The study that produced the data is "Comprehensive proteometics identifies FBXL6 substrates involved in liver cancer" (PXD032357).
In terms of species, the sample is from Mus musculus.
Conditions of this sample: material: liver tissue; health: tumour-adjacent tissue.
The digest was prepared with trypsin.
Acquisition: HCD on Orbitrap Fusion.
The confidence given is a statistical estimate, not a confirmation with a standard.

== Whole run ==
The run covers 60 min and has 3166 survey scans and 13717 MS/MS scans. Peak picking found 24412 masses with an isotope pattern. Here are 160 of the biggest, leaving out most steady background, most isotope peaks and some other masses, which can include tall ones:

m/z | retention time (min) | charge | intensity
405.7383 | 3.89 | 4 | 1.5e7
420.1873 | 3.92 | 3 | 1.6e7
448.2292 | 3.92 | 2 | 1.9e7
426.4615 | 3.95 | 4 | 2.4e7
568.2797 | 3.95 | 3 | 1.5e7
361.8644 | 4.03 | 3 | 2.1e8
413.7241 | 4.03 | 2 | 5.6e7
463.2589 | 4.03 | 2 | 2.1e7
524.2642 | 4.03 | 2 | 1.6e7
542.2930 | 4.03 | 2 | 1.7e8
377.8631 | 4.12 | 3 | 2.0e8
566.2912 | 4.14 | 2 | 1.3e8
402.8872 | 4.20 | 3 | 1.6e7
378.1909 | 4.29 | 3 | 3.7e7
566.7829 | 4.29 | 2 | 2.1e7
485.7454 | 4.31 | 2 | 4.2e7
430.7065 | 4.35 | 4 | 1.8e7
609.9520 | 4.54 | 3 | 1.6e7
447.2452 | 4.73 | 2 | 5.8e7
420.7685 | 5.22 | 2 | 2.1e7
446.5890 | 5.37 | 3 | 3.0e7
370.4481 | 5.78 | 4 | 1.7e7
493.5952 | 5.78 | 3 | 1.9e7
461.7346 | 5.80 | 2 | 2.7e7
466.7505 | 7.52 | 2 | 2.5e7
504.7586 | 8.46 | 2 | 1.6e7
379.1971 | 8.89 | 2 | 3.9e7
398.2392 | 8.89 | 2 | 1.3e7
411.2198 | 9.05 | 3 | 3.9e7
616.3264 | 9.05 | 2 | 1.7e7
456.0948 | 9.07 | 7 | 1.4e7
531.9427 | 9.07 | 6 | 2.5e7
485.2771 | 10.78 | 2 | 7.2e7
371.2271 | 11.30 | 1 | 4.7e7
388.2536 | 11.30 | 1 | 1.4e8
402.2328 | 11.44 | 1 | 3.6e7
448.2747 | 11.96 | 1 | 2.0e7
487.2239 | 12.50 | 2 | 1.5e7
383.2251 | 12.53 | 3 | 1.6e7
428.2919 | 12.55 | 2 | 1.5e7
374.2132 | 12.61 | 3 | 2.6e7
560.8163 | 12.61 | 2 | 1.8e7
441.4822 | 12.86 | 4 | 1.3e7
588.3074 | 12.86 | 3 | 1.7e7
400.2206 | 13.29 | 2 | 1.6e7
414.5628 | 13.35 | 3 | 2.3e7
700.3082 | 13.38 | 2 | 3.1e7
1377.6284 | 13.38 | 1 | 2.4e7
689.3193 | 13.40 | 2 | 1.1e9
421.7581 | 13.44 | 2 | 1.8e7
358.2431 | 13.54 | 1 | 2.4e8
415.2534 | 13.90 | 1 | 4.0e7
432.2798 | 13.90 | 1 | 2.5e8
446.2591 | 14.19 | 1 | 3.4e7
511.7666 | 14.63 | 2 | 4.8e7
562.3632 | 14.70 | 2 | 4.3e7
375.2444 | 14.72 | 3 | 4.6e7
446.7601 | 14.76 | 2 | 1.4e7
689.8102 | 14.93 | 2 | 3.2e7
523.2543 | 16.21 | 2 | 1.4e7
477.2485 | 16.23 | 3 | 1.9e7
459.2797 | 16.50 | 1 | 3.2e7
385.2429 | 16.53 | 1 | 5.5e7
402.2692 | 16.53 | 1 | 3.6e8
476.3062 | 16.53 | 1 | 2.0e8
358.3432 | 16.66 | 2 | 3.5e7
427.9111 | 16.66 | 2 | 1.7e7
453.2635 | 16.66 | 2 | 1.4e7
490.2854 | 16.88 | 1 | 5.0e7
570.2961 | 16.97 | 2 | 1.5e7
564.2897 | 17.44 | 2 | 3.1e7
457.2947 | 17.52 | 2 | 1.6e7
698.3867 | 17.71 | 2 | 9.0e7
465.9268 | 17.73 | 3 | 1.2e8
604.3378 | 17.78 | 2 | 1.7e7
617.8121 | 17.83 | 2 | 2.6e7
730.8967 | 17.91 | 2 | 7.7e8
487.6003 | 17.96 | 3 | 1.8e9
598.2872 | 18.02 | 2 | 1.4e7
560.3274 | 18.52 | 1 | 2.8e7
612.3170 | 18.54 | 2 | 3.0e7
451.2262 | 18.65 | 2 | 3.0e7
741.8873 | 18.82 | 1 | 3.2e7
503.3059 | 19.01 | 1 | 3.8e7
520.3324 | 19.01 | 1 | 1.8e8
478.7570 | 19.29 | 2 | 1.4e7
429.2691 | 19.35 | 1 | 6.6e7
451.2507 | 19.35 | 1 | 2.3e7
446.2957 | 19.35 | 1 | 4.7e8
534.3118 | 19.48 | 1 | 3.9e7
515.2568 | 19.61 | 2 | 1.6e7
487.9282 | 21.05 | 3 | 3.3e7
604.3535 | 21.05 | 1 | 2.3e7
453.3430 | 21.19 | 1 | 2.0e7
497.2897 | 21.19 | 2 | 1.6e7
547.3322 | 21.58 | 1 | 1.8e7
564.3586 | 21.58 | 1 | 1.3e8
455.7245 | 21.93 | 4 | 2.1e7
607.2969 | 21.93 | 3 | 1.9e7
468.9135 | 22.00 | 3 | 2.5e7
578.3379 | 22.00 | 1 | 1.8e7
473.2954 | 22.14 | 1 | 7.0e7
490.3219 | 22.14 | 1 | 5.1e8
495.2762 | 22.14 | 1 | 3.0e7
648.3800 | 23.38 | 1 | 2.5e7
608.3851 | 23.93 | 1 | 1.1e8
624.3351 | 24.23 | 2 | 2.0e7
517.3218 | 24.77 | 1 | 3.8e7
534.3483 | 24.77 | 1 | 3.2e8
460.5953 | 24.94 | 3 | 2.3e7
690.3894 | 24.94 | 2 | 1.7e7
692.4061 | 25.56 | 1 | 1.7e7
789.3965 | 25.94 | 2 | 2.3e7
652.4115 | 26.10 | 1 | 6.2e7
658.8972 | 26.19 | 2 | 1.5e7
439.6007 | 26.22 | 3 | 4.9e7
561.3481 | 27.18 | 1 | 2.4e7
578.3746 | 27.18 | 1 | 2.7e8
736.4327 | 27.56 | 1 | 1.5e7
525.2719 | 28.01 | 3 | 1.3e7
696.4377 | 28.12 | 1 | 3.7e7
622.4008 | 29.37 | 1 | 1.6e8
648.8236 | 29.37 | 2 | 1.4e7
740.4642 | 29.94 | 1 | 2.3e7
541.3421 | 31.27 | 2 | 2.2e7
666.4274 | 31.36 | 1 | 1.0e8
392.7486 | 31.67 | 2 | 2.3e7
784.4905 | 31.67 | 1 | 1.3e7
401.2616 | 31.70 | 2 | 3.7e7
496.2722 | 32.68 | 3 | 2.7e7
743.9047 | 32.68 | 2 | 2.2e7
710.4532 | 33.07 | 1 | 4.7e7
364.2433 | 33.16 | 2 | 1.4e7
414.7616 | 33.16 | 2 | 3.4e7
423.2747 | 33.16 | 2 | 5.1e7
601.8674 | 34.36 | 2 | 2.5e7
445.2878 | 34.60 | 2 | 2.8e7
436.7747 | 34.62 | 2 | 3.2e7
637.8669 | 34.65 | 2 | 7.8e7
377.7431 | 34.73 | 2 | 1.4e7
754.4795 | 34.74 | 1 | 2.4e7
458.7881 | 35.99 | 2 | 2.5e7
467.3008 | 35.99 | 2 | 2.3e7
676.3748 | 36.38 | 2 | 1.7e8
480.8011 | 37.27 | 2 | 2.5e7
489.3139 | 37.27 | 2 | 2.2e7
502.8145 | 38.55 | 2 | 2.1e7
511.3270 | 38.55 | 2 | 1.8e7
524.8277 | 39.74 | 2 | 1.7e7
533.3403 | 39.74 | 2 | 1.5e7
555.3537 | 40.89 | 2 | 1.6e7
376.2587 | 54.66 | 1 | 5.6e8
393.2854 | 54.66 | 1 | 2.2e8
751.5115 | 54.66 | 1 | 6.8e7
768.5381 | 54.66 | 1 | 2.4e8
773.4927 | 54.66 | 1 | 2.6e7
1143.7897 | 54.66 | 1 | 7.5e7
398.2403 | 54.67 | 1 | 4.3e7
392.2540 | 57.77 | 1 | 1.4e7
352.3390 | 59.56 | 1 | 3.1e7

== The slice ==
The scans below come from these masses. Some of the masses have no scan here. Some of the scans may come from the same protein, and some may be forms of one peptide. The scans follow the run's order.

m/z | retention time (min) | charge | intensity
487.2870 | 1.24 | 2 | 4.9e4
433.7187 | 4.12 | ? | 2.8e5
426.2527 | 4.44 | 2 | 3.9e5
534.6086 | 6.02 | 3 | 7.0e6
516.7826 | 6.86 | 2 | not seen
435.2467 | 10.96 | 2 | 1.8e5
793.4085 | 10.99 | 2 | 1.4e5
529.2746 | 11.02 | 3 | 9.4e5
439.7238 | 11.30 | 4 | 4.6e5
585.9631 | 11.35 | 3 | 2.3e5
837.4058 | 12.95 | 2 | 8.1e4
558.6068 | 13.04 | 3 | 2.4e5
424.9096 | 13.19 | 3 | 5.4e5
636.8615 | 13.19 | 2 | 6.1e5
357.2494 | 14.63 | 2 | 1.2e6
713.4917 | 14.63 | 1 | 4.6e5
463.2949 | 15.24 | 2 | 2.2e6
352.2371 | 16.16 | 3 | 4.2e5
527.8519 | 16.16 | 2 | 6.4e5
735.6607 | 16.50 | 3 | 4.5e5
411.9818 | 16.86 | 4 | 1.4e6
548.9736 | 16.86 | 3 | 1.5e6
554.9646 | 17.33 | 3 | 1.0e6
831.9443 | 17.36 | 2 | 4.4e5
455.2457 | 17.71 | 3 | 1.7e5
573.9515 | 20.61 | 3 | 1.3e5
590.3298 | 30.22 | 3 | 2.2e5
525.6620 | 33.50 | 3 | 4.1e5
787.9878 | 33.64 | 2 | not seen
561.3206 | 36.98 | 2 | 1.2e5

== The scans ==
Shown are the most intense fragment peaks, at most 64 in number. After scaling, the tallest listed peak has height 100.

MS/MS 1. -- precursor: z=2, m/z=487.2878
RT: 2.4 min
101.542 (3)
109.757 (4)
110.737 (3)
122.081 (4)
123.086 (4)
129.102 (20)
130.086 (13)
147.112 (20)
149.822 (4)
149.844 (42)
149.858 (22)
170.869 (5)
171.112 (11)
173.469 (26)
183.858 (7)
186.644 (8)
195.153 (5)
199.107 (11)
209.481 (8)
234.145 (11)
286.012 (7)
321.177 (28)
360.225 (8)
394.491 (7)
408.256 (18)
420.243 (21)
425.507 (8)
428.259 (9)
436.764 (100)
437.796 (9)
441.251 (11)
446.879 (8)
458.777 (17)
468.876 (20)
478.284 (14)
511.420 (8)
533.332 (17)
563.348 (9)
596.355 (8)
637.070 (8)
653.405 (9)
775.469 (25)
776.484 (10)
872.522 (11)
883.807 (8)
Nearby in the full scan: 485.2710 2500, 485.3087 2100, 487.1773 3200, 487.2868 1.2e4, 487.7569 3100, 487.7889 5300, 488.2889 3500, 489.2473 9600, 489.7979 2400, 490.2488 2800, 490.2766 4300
Labelled peaks:
129.102: y1-H2O
130.086: y1-NH3
147.112: y1
171.112: a2
199.107: b2
234.145: y2
321.177: y3
420.243: y4
428.259: y7-NH3²⁺
436.764: y7²⁺
441.251: b3
478.284: precursor-H2O²⁺
533.332: y5
653.405: b5
775.469: y6
872.522: y7
Leading candidate: TPK[+114.0429]IVSSK
Assignment confidence: 0.99
From: L-lactate dehydrogenase A chain (Ldha, P06151)

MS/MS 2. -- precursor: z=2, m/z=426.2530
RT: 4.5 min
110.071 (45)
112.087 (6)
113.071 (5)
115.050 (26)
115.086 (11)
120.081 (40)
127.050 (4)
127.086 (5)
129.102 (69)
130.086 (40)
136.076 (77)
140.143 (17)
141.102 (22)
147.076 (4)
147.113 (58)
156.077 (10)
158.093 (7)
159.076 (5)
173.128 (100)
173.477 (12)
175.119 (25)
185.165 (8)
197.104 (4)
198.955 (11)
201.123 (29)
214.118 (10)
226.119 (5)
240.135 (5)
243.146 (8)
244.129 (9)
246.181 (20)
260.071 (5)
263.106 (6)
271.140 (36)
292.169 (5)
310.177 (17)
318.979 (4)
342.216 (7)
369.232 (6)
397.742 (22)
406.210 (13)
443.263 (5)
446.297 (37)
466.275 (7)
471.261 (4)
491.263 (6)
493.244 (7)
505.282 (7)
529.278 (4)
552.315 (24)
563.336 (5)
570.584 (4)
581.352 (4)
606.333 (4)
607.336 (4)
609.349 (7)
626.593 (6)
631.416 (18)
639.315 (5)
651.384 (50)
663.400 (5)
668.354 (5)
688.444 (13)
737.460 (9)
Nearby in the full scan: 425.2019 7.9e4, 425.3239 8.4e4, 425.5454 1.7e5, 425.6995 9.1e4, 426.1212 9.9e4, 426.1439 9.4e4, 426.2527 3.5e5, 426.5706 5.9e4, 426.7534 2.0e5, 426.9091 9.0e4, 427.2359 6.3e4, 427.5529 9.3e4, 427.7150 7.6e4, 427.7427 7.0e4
Labelled peaks:
129.102: y1-H2O
130.086: y1-NH3
136.076: imm(Y)
147.113: y1
226.119: b2-NH3
243.146: b2
310.177: y2
342.216: b3
369.232: y6²⁺
737.460: y6
Leading candidate: NKVSLYK
Assignment confidence: 0.95
From: Flavin-containing monooxygenase 5 (Fmo5, P97872)

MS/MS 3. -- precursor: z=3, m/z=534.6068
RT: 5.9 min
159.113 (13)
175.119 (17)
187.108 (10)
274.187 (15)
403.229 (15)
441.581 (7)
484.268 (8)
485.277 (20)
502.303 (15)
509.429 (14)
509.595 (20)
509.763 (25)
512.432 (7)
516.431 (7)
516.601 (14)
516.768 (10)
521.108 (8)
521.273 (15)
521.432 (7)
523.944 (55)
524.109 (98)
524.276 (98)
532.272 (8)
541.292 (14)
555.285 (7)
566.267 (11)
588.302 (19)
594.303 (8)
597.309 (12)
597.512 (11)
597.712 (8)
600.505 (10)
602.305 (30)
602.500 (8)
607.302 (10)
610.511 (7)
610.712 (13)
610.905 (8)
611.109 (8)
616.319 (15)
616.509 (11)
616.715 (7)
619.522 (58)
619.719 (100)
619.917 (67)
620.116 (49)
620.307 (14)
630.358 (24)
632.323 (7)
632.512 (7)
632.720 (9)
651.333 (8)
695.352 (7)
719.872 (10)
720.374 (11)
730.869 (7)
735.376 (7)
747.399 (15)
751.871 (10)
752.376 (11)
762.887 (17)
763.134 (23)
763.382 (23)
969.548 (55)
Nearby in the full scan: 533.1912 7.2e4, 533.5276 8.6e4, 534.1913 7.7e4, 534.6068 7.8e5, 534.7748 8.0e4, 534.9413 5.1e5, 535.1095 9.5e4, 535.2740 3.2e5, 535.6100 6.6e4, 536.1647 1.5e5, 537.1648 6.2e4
Labelled peaks:
159.113: a2
175.119: y1
187.108: b2
274.187: y2
403.229: y3
485.277: y7²⁺
502.303: y4
607.302: y9-NH3²⁺
630.358: y5
719.872: y12-CH4SO²⁺
720.374: y12-CH4SO²⁺ M+1
751.871: y12²⁺
752.376: y12²⁺ M+1
969.548: y7
Leading candidate: VSANNM[+15.9949]PK[+114.0429]QVEVR
Assignment confidence: 0.99
From: Isoform Glt-1A of Excitatory amino acid transporter 2 (Slc1a2, P43006-2) (or a close relative)

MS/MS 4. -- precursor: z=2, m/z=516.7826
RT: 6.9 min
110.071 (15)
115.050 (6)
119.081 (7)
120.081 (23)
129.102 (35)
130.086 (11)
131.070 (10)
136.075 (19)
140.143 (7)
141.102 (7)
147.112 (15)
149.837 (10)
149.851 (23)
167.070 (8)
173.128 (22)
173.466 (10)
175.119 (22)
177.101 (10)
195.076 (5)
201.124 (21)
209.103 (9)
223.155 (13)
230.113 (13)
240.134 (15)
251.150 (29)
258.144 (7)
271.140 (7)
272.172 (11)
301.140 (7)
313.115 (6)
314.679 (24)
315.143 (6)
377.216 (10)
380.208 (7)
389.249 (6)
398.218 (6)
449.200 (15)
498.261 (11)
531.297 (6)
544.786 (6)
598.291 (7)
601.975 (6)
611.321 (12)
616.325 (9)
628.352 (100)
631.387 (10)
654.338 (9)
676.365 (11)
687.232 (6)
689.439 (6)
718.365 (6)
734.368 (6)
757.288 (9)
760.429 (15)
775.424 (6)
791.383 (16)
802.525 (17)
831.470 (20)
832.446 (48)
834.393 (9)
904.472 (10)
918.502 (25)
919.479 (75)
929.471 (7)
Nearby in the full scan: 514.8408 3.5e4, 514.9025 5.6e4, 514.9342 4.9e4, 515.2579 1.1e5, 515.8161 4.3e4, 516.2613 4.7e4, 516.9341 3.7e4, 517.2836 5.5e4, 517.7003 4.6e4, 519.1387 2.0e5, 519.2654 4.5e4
Labelled peaks:
120.081: imm(F)
173.128: a2
175.119: y1
201.124: b2
240.134: b3-H2O
258.144: b3
314.679: y4²⁺
531.297: y3
611.321: y4-NH3
628.352: y4
775.424: y5
832.446: y6
919.479: y7
Leading candidate: ISGFPK[+114.0429]NR
Assignment confidence: 0.99
From: L-lactate dehydrogenase A chain (Ldha, P06151)

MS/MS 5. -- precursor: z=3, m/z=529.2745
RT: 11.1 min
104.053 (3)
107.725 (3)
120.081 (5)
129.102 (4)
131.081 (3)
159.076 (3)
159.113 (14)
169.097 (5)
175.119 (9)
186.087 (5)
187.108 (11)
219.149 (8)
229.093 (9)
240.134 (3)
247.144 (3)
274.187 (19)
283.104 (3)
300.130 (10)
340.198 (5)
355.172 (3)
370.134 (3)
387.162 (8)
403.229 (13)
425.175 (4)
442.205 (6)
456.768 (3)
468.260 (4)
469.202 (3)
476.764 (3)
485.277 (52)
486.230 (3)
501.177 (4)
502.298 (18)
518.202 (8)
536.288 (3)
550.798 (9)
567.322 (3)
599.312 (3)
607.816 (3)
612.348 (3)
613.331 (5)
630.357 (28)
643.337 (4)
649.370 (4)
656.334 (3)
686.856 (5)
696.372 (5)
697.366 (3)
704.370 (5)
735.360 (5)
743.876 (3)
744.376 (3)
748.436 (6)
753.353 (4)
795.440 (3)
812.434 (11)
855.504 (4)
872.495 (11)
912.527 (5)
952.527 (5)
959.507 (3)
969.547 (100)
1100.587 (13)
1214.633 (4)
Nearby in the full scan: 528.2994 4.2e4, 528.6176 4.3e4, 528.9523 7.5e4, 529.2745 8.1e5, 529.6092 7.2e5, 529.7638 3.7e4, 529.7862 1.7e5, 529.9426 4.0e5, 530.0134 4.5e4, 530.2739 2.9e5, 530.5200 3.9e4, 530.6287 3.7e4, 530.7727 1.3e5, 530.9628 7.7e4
Compared with scan 3, this peptide measures about 16.00 Da lighter. Shared peaks include that scan's b2, y1, y2, y3, y4, y5, y7 and y7²⁺. Moved by the same mass, divided by the ion's charge: that scan's y12²⁺ to 743.876.
Labelled peaks:
104.053: imm(M)
131.081: internal-SA-CO
159.076: internal-SA
159.113: a2
169.097: b2-H2O
175.119: y1
186.087: internal-AN
187.108: b2
229.093: internal-NN
240.134: b3-H2O
274.187: y2
300.130: internal-ANN
340.198: internal-PK[+114.0429]
387.162: internal-SANN
403.229: y3
468.260: internal-PK[+114.0429]Q
469.202: b5-NH3
476.764: y7-NH3²⁺
485.277: y7²⁺
486.230: b5
502.298: y4
550.798: y8²⁺
567.322: internal-PK[+114.0429]QV
599.312: y9-NH3²⁺
607.816: y9²⁺
612.348: y5-H2O
613.331: y5-NH3
630.357: y5
656.334: y10-NH3²⁺
696.372: internal-PK[+114.0429]QVE
735.360: y12-NH3²⁺
743.876: y12²⁺
744.376: y12²⁺ M+1
795.440: internal-PK[+114.0429]QVEV
872.495: y6
952.527: y7-NH3
969.547: y7
1100.587: y8
1214.633: y9
Leading candidate: VSANNMPK[+114.0429]QVEVR
Assignment confidence: 0.99
From: Isoform Glt-1A of Excitatory amino acid transporter 2 (Slc1a2, P43006-2) (or a close relative)

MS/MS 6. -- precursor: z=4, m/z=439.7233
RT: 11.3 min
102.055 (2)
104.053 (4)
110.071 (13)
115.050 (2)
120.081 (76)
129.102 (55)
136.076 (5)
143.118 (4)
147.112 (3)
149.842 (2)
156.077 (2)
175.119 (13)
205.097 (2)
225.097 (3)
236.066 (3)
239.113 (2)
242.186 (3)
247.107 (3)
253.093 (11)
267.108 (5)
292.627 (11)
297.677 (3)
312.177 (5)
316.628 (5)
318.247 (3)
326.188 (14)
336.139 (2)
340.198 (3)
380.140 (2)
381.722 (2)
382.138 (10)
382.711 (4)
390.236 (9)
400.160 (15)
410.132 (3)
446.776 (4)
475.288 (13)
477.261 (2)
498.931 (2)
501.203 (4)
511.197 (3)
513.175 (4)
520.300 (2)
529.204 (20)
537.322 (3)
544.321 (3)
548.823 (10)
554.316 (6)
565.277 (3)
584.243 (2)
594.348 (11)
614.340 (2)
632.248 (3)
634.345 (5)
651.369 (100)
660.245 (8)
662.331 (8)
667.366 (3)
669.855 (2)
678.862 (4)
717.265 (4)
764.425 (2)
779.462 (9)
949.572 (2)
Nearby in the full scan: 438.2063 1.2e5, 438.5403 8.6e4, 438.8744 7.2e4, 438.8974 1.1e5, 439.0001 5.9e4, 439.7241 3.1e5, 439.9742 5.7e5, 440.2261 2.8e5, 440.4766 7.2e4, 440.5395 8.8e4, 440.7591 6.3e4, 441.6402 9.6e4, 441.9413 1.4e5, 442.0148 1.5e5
Labelled peaks:
102.055: imm(E)
104.053: imm(M)
110.071: imm(H)
120.081: imm(F)
175.119: y1
205.097: internal-FG
225.097: internal-DH-CO
239.113: internal-HE-CO
242.186: internal-LK
253.093: internal-DH
267.108: internal-HE
312.177: y2
326.188: y4²⁺
336.139: internal-MFG
340.198: internal-PK[+114.0429]
381.722: y5-NH3²⁺
382.138: internal-DHE
390.236: y5²⁺
400.160: b3
446.776: y6²⁺
475.288: y7²⁺
511.197: b4-H2O
513.175: internal-DHEM
529.204: b4
548.823: y8²⁺
554.316: y3
614.340: y9²⁺
632.248: a5
634.345: y4-NH3
651.369: y4
660.245: b5
669.855: y10-H2O²⁺
678.862: y10²⁺
779.462: y5
949.572: y7
Leading candidate: FDHEMFGLKPK[+114.0429]HR
Assignment confidence: 0.99
From: Flavin-containing monooxygenase 5 (Fmo5, P97872)

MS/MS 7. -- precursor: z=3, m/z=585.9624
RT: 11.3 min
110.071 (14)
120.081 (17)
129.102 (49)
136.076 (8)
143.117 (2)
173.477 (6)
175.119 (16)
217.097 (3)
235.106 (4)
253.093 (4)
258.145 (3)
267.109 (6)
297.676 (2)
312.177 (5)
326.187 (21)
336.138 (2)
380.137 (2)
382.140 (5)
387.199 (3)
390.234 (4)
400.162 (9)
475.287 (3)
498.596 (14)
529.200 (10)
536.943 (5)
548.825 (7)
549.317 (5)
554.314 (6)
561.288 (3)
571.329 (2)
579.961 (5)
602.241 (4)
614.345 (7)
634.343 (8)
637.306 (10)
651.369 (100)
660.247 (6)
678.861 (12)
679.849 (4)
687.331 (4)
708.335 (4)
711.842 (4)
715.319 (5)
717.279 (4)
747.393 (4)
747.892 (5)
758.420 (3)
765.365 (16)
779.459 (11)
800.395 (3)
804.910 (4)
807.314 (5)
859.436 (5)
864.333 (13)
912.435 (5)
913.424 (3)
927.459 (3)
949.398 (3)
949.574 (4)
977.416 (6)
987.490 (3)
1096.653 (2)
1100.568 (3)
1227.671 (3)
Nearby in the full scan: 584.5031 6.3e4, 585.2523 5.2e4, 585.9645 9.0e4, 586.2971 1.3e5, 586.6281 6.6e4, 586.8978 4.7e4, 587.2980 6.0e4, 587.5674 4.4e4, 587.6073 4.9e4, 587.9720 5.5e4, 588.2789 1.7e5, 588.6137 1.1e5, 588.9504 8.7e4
The same neutral mass as scan 6, at another charge and at about the same time. The peaks in common include that scan's y4²⁺, y5, y5²⁺, y7, y7²⁺, y8²⁺, y9²⁺ and y10²⁺.
Labelled peaks:
110.071: imm(H)
120.081: imm(F)
175.119: y1
235.106: a2
253.093: internal-DH
267.109: internal-HE
312.177: y2
326.187: y4²⁺
336.138: internal-MFG
390.234: y5²⁺
400.162: b3
475.287: y7²⁺
498.596: y11³⁺
529.200: b4
536.943: y12³⁺
548.825: y8²⁺
554.314: y3
579.961: precursor-H2O³⁺
614.345: y9²⁺
634.343: y4-NH3
651.369: y4
660.247: b5
678.861: y10²⁺
747.393: y11²⁺
747.892: y11²⁺ M+1
779.459: y5
804.910: y12²⁺
807.314: b6
864.333: b7
949.574: y7
977.416: b8
1096.653: y8
1227.671: y9
Leading candidate: FDHEMFGLKPK[+114.0429]HR
Assignment confidence: 0.99
From: Flavin-containing monooxygenase 5 (Fmo5, P97872)

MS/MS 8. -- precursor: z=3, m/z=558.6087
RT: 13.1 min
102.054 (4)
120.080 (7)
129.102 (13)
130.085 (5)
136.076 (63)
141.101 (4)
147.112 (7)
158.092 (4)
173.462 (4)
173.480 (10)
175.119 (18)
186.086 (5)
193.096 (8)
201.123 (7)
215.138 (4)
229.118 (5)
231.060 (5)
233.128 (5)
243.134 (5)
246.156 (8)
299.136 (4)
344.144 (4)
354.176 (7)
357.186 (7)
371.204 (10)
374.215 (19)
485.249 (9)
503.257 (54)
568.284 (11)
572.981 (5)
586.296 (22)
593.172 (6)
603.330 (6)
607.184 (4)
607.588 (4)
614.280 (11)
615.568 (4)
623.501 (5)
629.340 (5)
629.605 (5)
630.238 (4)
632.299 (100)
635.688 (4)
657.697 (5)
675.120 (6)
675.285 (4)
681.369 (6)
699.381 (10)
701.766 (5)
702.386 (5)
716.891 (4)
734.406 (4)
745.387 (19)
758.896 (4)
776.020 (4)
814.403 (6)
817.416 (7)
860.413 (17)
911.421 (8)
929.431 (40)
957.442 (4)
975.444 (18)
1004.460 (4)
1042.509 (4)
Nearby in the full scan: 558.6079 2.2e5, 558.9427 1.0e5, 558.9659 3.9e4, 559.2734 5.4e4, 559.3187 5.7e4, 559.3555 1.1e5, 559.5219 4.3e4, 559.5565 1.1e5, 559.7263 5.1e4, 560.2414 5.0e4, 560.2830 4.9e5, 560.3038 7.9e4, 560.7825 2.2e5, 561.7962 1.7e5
Labelled peaks:
102.054: imm(E)
158.092: y1-NH3
175.119: y1
186.086: internal-QG
201.123: internal-LD-CO
215.138: internal-TL
229.118: internal-LD
231.060: internal-DD
243.134: internal-LE
246.156: y2
344.144: internal-LDD
354.176: b2-NH3
357.186: y3-NH3
371.204: b2
374.215: y3
485.249: b4
503.257: y4
568.284: b5-H2O
586.296: b5
614.280: y5-H2O
632.299: y5
681.369: b6-H2O
699.381: b6
745.387: y6
814.403: b7
860.413: y7
911.421: b8-H2O
929.431: b8
957.442: y8-H2O
975.444: y8
1042.509: b9
Leading candidate: K[+114.0429]QGGTLDDLEEQAR
Assignment confidence: 0.99
From: Inhibitor of nuclear factor kappa-B kinase subunit beta (Ikbkb, O88351)

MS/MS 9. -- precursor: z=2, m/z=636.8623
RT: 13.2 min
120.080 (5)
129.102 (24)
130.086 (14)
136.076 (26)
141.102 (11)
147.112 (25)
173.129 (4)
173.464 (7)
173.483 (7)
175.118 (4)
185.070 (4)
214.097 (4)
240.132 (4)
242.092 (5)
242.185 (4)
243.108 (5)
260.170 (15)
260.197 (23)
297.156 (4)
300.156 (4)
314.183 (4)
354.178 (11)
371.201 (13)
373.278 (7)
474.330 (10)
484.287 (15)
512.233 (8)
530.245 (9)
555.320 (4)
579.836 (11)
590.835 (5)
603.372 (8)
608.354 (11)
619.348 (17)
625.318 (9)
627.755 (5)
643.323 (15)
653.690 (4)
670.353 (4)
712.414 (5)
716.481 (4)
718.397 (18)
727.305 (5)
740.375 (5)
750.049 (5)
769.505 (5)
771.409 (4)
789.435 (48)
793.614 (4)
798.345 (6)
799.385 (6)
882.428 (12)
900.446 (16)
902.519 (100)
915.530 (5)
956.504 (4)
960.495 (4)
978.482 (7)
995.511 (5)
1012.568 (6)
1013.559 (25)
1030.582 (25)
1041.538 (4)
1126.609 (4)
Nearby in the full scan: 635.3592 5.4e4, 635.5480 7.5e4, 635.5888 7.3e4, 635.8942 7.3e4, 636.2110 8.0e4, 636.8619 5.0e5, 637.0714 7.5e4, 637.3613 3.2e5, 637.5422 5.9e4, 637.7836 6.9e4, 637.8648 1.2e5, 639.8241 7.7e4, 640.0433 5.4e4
Labelled peaks:
129.102: y1-H2O
130.086: y1-NH3
147.112: y1
242.185: y2-H2O
260.197: y2
300.156: internal-LAD
354.178: b2-NH3
371.201: b2
373.278: y3
474.330: y4
484.287: b3
555.320: b4
603.372: y5
670.353: b5
718.397: y6
789.435: y7
799.385: b6
882.428: b7-H2O
900.446: b7
902.519: y8
995.511: b8-H2O
1012.568: y9-H2O
1013.559: y9-NH3
1030.582: y9
1126.609: b9
Leading candidate: K[+114.0429]QLADETLLK
Assignment confidence: 0.99
From: Lamin-B1 (Lmnb1, P14733)

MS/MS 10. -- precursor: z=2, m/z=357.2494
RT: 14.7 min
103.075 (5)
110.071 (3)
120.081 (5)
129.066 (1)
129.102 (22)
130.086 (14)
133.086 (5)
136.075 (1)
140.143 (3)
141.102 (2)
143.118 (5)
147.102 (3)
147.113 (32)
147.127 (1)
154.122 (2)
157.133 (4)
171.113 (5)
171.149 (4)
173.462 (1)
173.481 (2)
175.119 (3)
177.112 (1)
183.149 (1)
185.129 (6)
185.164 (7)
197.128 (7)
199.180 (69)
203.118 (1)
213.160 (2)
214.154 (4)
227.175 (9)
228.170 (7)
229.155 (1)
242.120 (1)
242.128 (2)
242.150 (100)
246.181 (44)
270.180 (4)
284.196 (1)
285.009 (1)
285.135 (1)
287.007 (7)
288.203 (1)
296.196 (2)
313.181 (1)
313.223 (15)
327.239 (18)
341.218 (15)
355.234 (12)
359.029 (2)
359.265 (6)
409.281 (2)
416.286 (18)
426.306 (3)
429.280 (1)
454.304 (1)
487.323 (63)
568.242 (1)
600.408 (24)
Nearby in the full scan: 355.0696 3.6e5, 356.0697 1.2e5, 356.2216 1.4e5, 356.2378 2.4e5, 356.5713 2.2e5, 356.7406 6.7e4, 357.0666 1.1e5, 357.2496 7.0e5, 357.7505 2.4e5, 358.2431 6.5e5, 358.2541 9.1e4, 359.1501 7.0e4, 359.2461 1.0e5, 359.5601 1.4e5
Labelled peaks:
129.066: internal-AG
129.102: y1-H2O
130.086: y1-NH3
143.118: internal-GL-CO
147.113: y1
157.133: internal-IA-CO
171.113: internal-GL
185.129: internal-IA
185.164: internal-LV-CO
199.180: a2
213.160: internal-LV
227.175: b2
228.170: y2-H2O
229.155: y2-NH3
242.150: internal-IAG
246.181: y2
270.180: internal-GLV
327.239: a4
341.218: internal-AGLV
355.234: b4
359.265: y3
416.286: y4
487.323: y5
600.408: y6
Leading candidate: IIAGLVK
Assignment confidence: 0.95
From: Flavin-containing monooxygenase 5 (Fmo5, P97872)

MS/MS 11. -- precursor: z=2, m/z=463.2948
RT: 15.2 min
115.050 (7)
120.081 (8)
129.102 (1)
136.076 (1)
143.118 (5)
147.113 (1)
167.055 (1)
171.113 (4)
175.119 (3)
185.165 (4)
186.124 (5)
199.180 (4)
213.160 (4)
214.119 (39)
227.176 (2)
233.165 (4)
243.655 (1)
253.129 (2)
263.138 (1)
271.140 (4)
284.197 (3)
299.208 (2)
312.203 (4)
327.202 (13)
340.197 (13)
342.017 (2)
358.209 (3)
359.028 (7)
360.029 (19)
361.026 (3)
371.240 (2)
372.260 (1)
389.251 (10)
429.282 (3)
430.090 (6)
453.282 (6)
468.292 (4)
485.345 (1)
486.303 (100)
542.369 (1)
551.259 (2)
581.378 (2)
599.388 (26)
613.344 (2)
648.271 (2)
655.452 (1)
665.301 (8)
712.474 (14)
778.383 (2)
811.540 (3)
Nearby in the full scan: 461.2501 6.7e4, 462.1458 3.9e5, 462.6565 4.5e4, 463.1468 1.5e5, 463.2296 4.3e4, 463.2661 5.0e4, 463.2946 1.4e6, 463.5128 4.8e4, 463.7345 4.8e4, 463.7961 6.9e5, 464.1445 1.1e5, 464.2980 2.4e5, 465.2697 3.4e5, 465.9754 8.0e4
Labelled peaks: no ion series assigned
Leading candidate: no peptide assigned

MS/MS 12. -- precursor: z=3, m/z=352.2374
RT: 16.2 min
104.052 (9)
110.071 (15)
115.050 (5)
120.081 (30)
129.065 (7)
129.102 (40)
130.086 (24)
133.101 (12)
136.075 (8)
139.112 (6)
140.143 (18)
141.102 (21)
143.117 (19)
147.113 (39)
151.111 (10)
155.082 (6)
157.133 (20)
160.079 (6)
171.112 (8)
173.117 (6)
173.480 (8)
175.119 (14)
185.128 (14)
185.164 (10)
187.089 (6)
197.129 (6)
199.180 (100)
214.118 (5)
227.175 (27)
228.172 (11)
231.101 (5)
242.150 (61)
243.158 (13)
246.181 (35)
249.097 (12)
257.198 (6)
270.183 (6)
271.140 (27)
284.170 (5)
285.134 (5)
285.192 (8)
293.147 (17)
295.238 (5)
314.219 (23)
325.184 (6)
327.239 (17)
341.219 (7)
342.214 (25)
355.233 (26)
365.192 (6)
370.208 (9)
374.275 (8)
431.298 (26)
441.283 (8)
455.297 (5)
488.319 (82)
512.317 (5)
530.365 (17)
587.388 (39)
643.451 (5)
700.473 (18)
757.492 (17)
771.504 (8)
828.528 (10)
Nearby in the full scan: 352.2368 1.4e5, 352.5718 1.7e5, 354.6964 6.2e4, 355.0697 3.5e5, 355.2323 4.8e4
Compared with scan 10, this peptide measures about 341.21 Da heavier. The peaks in common include scan 10's b2, b4, y1 and y2. Shifted by that mass: that scan's y3 to 700.473 (y5 here), y4 to 757.492 (y6 here), y5 to 828.528 (y7 here).
Labelled peaks:
129.102: y1-H2O
130.086: y1-NH3
147.113: y1
199.180: a2
227.175: b2
228.172: y2-H2O
242.150: internal-IAG
246.181: y2
270.183: internal-GLV
327.239: a4
341.219: internal-AGLV
355.233: b4
441.283: internal-VK[+114.0429]V
455.297: internal-LVK[+114.0429]
488.319: y3
512.317: internal-GLVK[+114.0429]
587.388: y4
700.473: y5
757.492: y6
828.528: y7
Leading candidate: IIAGLVK[+114.0429]VK
Assignment confidence: 0.99
From: Flavin-containing monooxygenase 5 (Fmo5, P97872)

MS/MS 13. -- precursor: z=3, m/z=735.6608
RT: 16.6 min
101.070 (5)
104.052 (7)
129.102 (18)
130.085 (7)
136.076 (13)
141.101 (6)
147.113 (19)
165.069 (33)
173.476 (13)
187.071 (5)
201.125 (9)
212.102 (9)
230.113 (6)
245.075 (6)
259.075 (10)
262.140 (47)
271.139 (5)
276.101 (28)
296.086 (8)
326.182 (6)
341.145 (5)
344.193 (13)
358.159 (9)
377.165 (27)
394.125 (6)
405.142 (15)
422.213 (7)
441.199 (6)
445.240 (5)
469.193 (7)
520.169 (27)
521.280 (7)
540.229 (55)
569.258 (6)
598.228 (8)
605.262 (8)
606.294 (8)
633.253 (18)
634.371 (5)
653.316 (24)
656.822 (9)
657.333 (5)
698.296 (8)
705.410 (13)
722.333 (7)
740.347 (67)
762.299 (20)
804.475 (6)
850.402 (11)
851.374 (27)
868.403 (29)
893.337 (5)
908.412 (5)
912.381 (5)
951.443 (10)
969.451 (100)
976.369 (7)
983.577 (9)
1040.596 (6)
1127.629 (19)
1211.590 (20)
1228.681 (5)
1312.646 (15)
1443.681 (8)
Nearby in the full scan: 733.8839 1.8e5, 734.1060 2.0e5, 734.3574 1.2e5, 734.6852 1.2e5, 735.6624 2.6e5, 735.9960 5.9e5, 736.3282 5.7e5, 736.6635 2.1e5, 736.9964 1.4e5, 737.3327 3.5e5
Labelled peaks:
101.070: imm(Q)
104.052: imm(M)
129.102: y1-H2O
130.085: y1-NH3
136.076: imm(Y)
147.113: y1
201.125: internal-SI
212.102: b2-CH4SO
230.113: internal-TQ
245.075: internal-ED
259.075: b2-NH3
262.140: y2
276.101: b2
326.182: internal-TK[+114.0429]-H2O
341.145: b3-CH4SO
344.193: internal-TK[+114.0429]
358.159: internal-EDI
377.165: y3
394.125: internal-YDD
405.142: b3
445.240: internal-TK[+114.0429]T
520.169: b4
540.229: y4
569.258: b5-CH4SO
605.262: a5
606.294: y9²⁺
633.253: b5
653.316: y5
656.822: y10²⁺
698.296: b6-CH4SO
740.347: y6
762.299: b6
850.402: y7-H2O
851.374: y7-NH3
868.403: y7
893.337: b7
951.443: y8-H2O
969.451: y8
976.369: b8-H2O
1211.590: y9
1312.646: y10
1443.681: y11
Leading candidate: M[+15.9949]QEDIEMTK[+114.0429]TQSIYDDK
Assignment confidence: 0.99
From: Isoform Glt-1A of Excitatory amino acid transporter 2 (Slc1a2, P43006-2) (or a close relative)

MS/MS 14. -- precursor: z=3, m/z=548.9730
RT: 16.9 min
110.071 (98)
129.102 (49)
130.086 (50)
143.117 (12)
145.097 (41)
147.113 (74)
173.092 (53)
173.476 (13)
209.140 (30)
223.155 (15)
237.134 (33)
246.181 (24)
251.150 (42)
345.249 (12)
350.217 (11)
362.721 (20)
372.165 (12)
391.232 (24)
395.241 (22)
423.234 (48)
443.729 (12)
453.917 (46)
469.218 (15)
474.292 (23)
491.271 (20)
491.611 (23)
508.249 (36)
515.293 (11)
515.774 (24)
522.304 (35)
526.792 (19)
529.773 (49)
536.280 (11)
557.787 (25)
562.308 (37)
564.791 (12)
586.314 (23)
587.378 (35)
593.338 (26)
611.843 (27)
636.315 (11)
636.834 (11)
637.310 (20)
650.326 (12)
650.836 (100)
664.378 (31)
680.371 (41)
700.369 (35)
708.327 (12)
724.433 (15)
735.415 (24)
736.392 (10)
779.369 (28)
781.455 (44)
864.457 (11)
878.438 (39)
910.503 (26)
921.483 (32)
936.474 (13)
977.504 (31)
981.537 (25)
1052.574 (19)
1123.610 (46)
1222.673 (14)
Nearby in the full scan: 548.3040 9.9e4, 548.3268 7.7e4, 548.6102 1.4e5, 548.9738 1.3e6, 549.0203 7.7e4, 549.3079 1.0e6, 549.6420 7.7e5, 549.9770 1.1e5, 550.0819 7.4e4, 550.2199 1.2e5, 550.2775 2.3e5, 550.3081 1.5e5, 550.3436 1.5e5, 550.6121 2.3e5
Labelled peaks:
110.071: imm(H)
129.102: y1-H2O
130.086: y1-NH3
145.097: a2
147.113: y1
173.092: b2
209.140: internal-HV-CO
223.155: internal-LH-CO
237.134: internal-HV
246.181: y2
251.150: internal-LH
345.249: y3
350.217: internal-LHV
362.721: y6²⁺
391.232: y7²⁺
395.241: a4
423.234: b4
453.917: y13³⁺
474.292: y4
491.271: y9²⁺
491.611: y14³⁺
515.293: y15³⁺
522.304: b5
526.792: y10²⁺
529.773: b11²⁺
562.308: y11²⁺
586.314: b12²⁺
587.378: y5
593.338: b6
611.843: y12²⁺
650.836: b13²⁺
664.378: b7
680.371: y13²⁺
700.369: b14²⁺
724.433: y6
735.415: b8
781.455: y7
864.457: b9
910.503: y8
921.483: b10
981.537: y9
1052.574: y10
1123.610: y11
1222.673: y12
Leading candidate: TALHVAAAEGHIEVVK
Assignment confidence: 0.99
From: Glutaminase liver isoform, mitochondrial (Gls2, Q571F8)

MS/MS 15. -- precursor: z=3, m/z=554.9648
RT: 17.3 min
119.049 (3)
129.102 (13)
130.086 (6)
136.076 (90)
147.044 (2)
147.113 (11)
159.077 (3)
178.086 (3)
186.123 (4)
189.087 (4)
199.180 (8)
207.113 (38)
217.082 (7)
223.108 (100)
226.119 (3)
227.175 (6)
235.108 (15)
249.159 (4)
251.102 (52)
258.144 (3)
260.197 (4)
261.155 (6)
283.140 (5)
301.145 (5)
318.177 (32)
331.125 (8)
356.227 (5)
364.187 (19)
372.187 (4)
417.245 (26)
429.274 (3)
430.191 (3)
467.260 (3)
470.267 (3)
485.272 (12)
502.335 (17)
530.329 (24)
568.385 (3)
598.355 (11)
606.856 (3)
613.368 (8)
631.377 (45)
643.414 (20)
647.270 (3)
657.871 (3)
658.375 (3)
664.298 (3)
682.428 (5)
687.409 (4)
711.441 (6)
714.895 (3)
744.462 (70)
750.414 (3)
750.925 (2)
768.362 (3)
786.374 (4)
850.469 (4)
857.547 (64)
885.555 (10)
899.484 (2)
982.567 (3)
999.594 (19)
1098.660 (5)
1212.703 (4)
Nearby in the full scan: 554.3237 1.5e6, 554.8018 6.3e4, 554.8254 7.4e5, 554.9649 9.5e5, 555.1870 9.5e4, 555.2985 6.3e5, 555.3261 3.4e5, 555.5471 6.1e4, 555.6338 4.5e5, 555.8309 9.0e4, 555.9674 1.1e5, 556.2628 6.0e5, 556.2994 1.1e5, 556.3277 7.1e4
Labelled peaks:
129.102: y1-H2O
130.086: y1-NH3
136.076: imm(Y)
147.113: y1
207.113: a2
235.108: b2
261.155: y2
318.177: y3
331.125: internal-SEN
417.245: y4
430.191: internal-SENV
530.329: y5
568.385: internal-K[+114.0429]LLV
606.856: y10²⁺
643.414: y6
647.270: b6-NH3
664.298: b6
714.895: y12²⁺
750.414: y13²⁺
885.555: y7
982.567: y8-NH3
999.594: y8
1098.660: y9
1212.703: y10
Leading candidate: YASENVNK[+114.0429]LLVGNK
Assignment confidence: 0.99
From: Ras-related protein Rab-1A (Rab1a, P62821) (or a close relative)

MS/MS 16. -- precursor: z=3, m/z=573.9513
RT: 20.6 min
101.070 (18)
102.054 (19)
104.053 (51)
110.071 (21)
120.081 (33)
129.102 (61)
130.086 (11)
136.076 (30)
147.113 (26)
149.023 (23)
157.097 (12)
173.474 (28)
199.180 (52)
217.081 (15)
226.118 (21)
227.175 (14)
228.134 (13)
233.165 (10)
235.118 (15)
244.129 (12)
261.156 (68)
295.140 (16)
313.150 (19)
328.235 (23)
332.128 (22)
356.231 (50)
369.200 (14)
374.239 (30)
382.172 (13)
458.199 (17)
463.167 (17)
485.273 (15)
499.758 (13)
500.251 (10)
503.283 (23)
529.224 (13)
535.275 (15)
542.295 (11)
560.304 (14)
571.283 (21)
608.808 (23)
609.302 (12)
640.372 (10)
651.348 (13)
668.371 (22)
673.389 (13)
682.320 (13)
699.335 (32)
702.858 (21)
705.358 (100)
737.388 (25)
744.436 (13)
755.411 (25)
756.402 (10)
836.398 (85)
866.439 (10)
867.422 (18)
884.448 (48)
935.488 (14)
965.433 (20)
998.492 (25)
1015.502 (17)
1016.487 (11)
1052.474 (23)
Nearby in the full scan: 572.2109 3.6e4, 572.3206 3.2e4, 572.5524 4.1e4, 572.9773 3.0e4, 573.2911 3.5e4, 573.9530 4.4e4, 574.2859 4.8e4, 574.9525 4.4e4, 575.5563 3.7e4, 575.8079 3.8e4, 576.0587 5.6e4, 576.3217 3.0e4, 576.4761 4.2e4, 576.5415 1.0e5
Labelled peaks:
101.070: imm(Q)
102.054: imm(E)
104.053: imm(M)
129.102: y1-H2O
130.086: y1-NH3
147.113: y1
217.081: internal-SE
228.134: internal-IN
244.129: y2-NH3
261.156: y2
295.140: internal-PSQ-H2O
313.150: internal-PSQ
328.235: a2
332.128: internal-MAE
356.231: b2
369.200: b6-H2O²⁺
374.239: y3
463.167: internal-EMMA
485.273: y4-H2O
503.283: y4
529.224: internal-PSQSE
651.348: b5-NH3
668.371: b5
705.358: y6
737.388: b6-H2O
755.411: b6
836.398: y7
866.439: b7-H2O
867.422: b7-NH3
884.448: b7
965.433: y8
1052.474: y9
Leading candidate: K[+114.0429]LPSQSEMMAEINK
Assignment confidence: 0.99
From: Flavin-containing monooxygenase 5 (Fmo5, P97872)

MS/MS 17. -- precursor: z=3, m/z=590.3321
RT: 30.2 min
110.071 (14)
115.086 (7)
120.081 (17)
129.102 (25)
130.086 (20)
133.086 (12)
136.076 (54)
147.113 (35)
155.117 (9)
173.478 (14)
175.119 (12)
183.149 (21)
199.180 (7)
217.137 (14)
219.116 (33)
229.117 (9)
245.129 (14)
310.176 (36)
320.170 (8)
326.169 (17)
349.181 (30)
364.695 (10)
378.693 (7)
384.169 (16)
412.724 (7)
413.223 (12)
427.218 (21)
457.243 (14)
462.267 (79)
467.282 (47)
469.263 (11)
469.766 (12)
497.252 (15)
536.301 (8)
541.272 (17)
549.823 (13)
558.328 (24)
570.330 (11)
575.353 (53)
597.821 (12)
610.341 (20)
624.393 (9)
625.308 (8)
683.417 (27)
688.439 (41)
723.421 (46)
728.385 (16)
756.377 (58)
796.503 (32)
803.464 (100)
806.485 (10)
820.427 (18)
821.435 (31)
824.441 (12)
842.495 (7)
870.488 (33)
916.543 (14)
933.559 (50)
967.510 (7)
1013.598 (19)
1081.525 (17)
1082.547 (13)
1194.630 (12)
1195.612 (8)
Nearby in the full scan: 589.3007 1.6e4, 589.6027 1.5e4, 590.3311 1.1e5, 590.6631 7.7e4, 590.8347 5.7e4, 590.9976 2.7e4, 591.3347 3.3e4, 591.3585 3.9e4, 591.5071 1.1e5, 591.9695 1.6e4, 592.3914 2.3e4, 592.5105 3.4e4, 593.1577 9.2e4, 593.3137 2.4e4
Labelled peaks:
110.071: imm(H)
129.102: a2
136.076: imm(Y)
175.119: y1
229.117: internal-ID
245.129: y2-NH3
326.169: internal-PID
349.181: y3
378.693: b6²⁺
427.218: b7²⁺
462.267: y4
536.301: b4
541.272: b9²⁺
558.328: y5-NH3
575.353: y5
597.821: b10²⁺
688.439: y6
728.385: a6
756.377: b6
803.464: y7
916.543: y8
1013.598: y9
1081.525: b9
1194.630: b10
Leading candidate: VGK[+114.0429]HGYPIDLLLSSR
Assignment confidence: 0.90
From: Flavin-containing monooxygenase 5 (Fmo5, P97872)

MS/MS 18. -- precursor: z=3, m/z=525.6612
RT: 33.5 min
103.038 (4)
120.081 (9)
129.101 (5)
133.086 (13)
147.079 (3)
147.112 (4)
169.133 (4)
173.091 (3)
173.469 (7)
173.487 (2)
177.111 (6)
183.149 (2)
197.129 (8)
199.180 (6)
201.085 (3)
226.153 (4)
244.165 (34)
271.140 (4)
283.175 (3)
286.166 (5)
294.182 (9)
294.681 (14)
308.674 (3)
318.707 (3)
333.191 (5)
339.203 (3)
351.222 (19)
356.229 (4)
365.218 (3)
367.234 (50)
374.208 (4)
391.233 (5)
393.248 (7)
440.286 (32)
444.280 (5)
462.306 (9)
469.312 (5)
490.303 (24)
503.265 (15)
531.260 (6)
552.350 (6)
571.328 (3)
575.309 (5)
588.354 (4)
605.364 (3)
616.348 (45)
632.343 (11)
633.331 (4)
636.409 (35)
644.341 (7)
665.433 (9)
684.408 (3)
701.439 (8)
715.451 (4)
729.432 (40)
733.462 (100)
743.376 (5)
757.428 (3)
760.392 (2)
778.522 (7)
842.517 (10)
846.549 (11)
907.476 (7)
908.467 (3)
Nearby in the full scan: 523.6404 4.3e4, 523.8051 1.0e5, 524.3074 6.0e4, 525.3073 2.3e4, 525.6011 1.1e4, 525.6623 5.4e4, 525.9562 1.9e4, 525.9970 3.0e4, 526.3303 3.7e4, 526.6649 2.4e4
Labelled peaks:
129.101: y1-H2O
147.112: y1
169.133: internal-PV-CO
197.129: internal-PV
226.153: y2-H2O
244.165: y2
294.182: internal-PPV
308.674: b4²⁺
318.707: y6²⁺
339.203: b2-NH3
356.229: b2
365.218: b5²⁺
367.234: y7²⁺
374.208: internal-M[+15.9949]LI
391.233: internal-PPVP
393.248: internal-PVPV
440.286: y4
490.303: internal-PPVPV
503.265: b3
552.350: b4-CH4SO
588.354: a4
616.348: b4
636.409: y6
665.433: b5-CH4SO
701.439: a5
729.432: b5
733.462: y7
778.522: b6-CH4SO
842.517: b6
846.549: y8
Leading candidate: IK[+114.0429]M[+15.9949]LILPPVPVPK
Assignment confidence: 0.99
From: Growth hormone receptor (Ghr, P16882)

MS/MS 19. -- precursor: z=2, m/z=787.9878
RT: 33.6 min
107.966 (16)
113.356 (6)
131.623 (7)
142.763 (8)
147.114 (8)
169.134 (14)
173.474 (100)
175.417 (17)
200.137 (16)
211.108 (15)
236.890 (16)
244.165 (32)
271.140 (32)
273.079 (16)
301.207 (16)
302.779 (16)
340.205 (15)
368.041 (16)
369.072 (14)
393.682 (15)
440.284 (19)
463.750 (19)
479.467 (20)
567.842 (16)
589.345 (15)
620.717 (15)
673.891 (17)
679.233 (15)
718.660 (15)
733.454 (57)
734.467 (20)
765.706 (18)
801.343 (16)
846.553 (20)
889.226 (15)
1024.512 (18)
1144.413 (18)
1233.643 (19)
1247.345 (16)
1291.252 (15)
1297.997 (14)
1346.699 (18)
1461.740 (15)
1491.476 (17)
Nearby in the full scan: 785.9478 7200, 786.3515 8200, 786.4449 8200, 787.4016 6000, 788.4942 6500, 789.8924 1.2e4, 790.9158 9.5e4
The same neutral mass as scan 18, in a different charge state and at about the same time. The peaks in common include scan 18's y1, y2, y4, y7 and y8.
Labelled peaks:
147.114: y1
244.165: y2
440.284: y4
733.454: y7
846.553: y8
Leading candidate: IK[+114.0429]M[+15.9949]LILPPVPVPK
Assignment confidence: 0.90
From: Growth hormone receptor (Ghr, P16882)

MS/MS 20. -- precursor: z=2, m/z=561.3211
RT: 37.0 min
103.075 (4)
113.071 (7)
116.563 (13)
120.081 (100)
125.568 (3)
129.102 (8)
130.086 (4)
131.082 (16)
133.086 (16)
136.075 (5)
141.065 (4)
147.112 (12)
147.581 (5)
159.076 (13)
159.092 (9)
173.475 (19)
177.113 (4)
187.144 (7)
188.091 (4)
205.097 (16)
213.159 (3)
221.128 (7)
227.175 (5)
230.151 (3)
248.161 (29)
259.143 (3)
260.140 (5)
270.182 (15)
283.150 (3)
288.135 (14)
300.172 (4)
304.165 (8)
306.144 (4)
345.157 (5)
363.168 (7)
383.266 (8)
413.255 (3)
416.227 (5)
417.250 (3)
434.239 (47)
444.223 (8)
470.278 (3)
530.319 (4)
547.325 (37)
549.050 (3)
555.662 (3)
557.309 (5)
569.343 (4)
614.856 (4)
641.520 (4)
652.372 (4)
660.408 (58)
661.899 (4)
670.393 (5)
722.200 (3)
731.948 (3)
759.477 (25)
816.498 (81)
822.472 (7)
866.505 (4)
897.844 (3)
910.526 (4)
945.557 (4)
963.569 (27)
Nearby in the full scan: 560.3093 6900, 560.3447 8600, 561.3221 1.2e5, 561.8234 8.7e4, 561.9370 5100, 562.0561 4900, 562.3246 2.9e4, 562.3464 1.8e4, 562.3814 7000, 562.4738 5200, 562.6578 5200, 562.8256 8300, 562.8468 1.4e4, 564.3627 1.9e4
Labelled peaks:
120.081: imm(F)
129.102: y1-H2O
130.086: y1-NH3
131.082: a2
141.065: b2-H2O
147.112: y1
159.076: b2
159.092: imm(W)
205.097: internal-FG
213.159: internal-VL
227.175: internal-LL
230.151: y2-H2O
248.161: y2
270.182: internal-GVL
288.135: b3-H2O
300.172: internal-LW
304.165: internal-FGV
306.144: b3
345.157: b4-H2O
363.168: b4
383.266: internal-GVLL
413.255: internal-LLW
416.227: y3-H2O
417.250: internal-FGVL
434.239: y3
444.223: b5-H2O
547.325: y4
557.309: b6-H2O
660.408: y5
670.393: b7-H2O
759.477: y6
816.498: y7
945.557: y8-H2O
963.569: y8
Leading candidate: GTFGVLLWTK
Assignment confidence: 0.99
From: Glutathione S-transferase theta-2 (Gstt2, Q61133)

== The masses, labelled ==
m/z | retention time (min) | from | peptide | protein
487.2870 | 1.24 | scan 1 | TPK[+114.0429]IVSSK | Ldha
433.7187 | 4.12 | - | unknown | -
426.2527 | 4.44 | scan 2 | NKVSLYK | Fmo5
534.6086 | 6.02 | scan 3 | VSANNM[+15.9949]PK[+114.0429]QVEVR | Slc1a2 (or a close relative)
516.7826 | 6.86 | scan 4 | ISGFPK[+114.0429]NR | Ldha
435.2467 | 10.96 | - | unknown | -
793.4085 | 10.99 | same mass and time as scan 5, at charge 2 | VSANNMPK[+114.0429]QVEVR | Slc1a2 (or a close relative)
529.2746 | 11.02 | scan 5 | VSANNMPK[+114.0429]QVEVR | Slc1a2 (or a close relative)
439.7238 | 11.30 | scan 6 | FDHEMFGLKPK[+114.0429]HR | Fmo5
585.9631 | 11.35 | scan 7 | FDHEMFGLKPK[+114.0429]HR | Fmo5
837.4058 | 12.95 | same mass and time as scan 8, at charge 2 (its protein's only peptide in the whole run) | K[+114.0429]QGGTLDDLEEQAR | Ikbkb (rests on one peptide)
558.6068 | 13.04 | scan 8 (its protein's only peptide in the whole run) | K[+114.0429]QGGTLDDLEEQAR | Ikbkb (rests on one peptide)
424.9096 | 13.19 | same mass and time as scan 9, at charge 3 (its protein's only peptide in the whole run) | K[+114.0429]QLADETLLK | Lmnb1 (rests on one peptide)
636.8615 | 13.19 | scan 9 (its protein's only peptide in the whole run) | K[+114.0429]QLADETLLK | Lmnb1 (rests on one peptide)
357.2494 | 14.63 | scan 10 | IIAGLVK | Fmo5
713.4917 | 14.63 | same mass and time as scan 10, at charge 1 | IIAGLVK | Fmo5
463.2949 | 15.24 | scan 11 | unknown | -
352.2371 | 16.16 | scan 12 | IIAGLVK[+114.0429]VK | Fmo5
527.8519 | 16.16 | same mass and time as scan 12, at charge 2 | IIAGLVK[+114.0429]VK | Fmo5
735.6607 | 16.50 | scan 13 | M[+15.9949]QEDIEMTK[+114.0429]TQSIYDDK | Slc1a2 (or a close relative)
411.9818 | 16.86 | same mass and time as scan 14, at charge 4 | TALHVAAAEGHIEVVK | Gls2
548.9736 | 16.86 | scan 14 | TALHVAAAEGHIEVVK | Gls2
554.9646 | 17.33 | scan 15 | YASENVNK[+114.0429]LLVGNK | Rab1a (or a close relative)
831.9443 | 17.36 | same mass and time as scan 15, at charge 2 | YASENVNK[+114.0429]LLVGNK | Rab1a (or a close relative)
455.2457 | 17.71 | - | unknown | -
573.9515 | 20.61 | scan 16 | K[+114.0429]LPSQSEMMAEINK | Fmo5
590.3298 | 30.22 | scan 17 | VGK[+114.0429]HGYPIDLLLSSR | Fmo5
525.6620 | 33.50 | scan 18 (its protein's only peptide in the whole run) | IK[+114.0429]M[+15.9949]LILPPVPVPK | Ghr (rests on one peptide)
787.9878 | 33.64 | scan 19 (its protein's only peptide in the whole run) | IK[+114.0429]M[+15.9949]LILPPVPVPK | Ghr (rests on one peptide)
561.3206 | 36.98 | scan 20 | GTFGVLLWTK | Gstt2

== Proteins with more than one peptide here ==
- Scans 1 and 4: 2 peptides of L-lactate dehydrogenase A chain (Ldha, P06151). These scans cover residues 74-81 and 150-157 of its 332 residues.
- Scans 2, 6, 7, 10, 12, 16 and 17: 6 peptides of Flavin-containing monooxygenase 5 (Fmo5, P97872). These scans cover residues 225-239, 265-277, 293-301, 348-354 and 398-411 of its 533 residues.
- Scans 3, 5 and 13: 2 peptides of Isoform Glt-1A of Excitatory amino acid transporter 2 (Slc1a2, P43006-2). These scans cover residues 2-14 and 506-522 of its 569 residues. Each could also come from a close relative.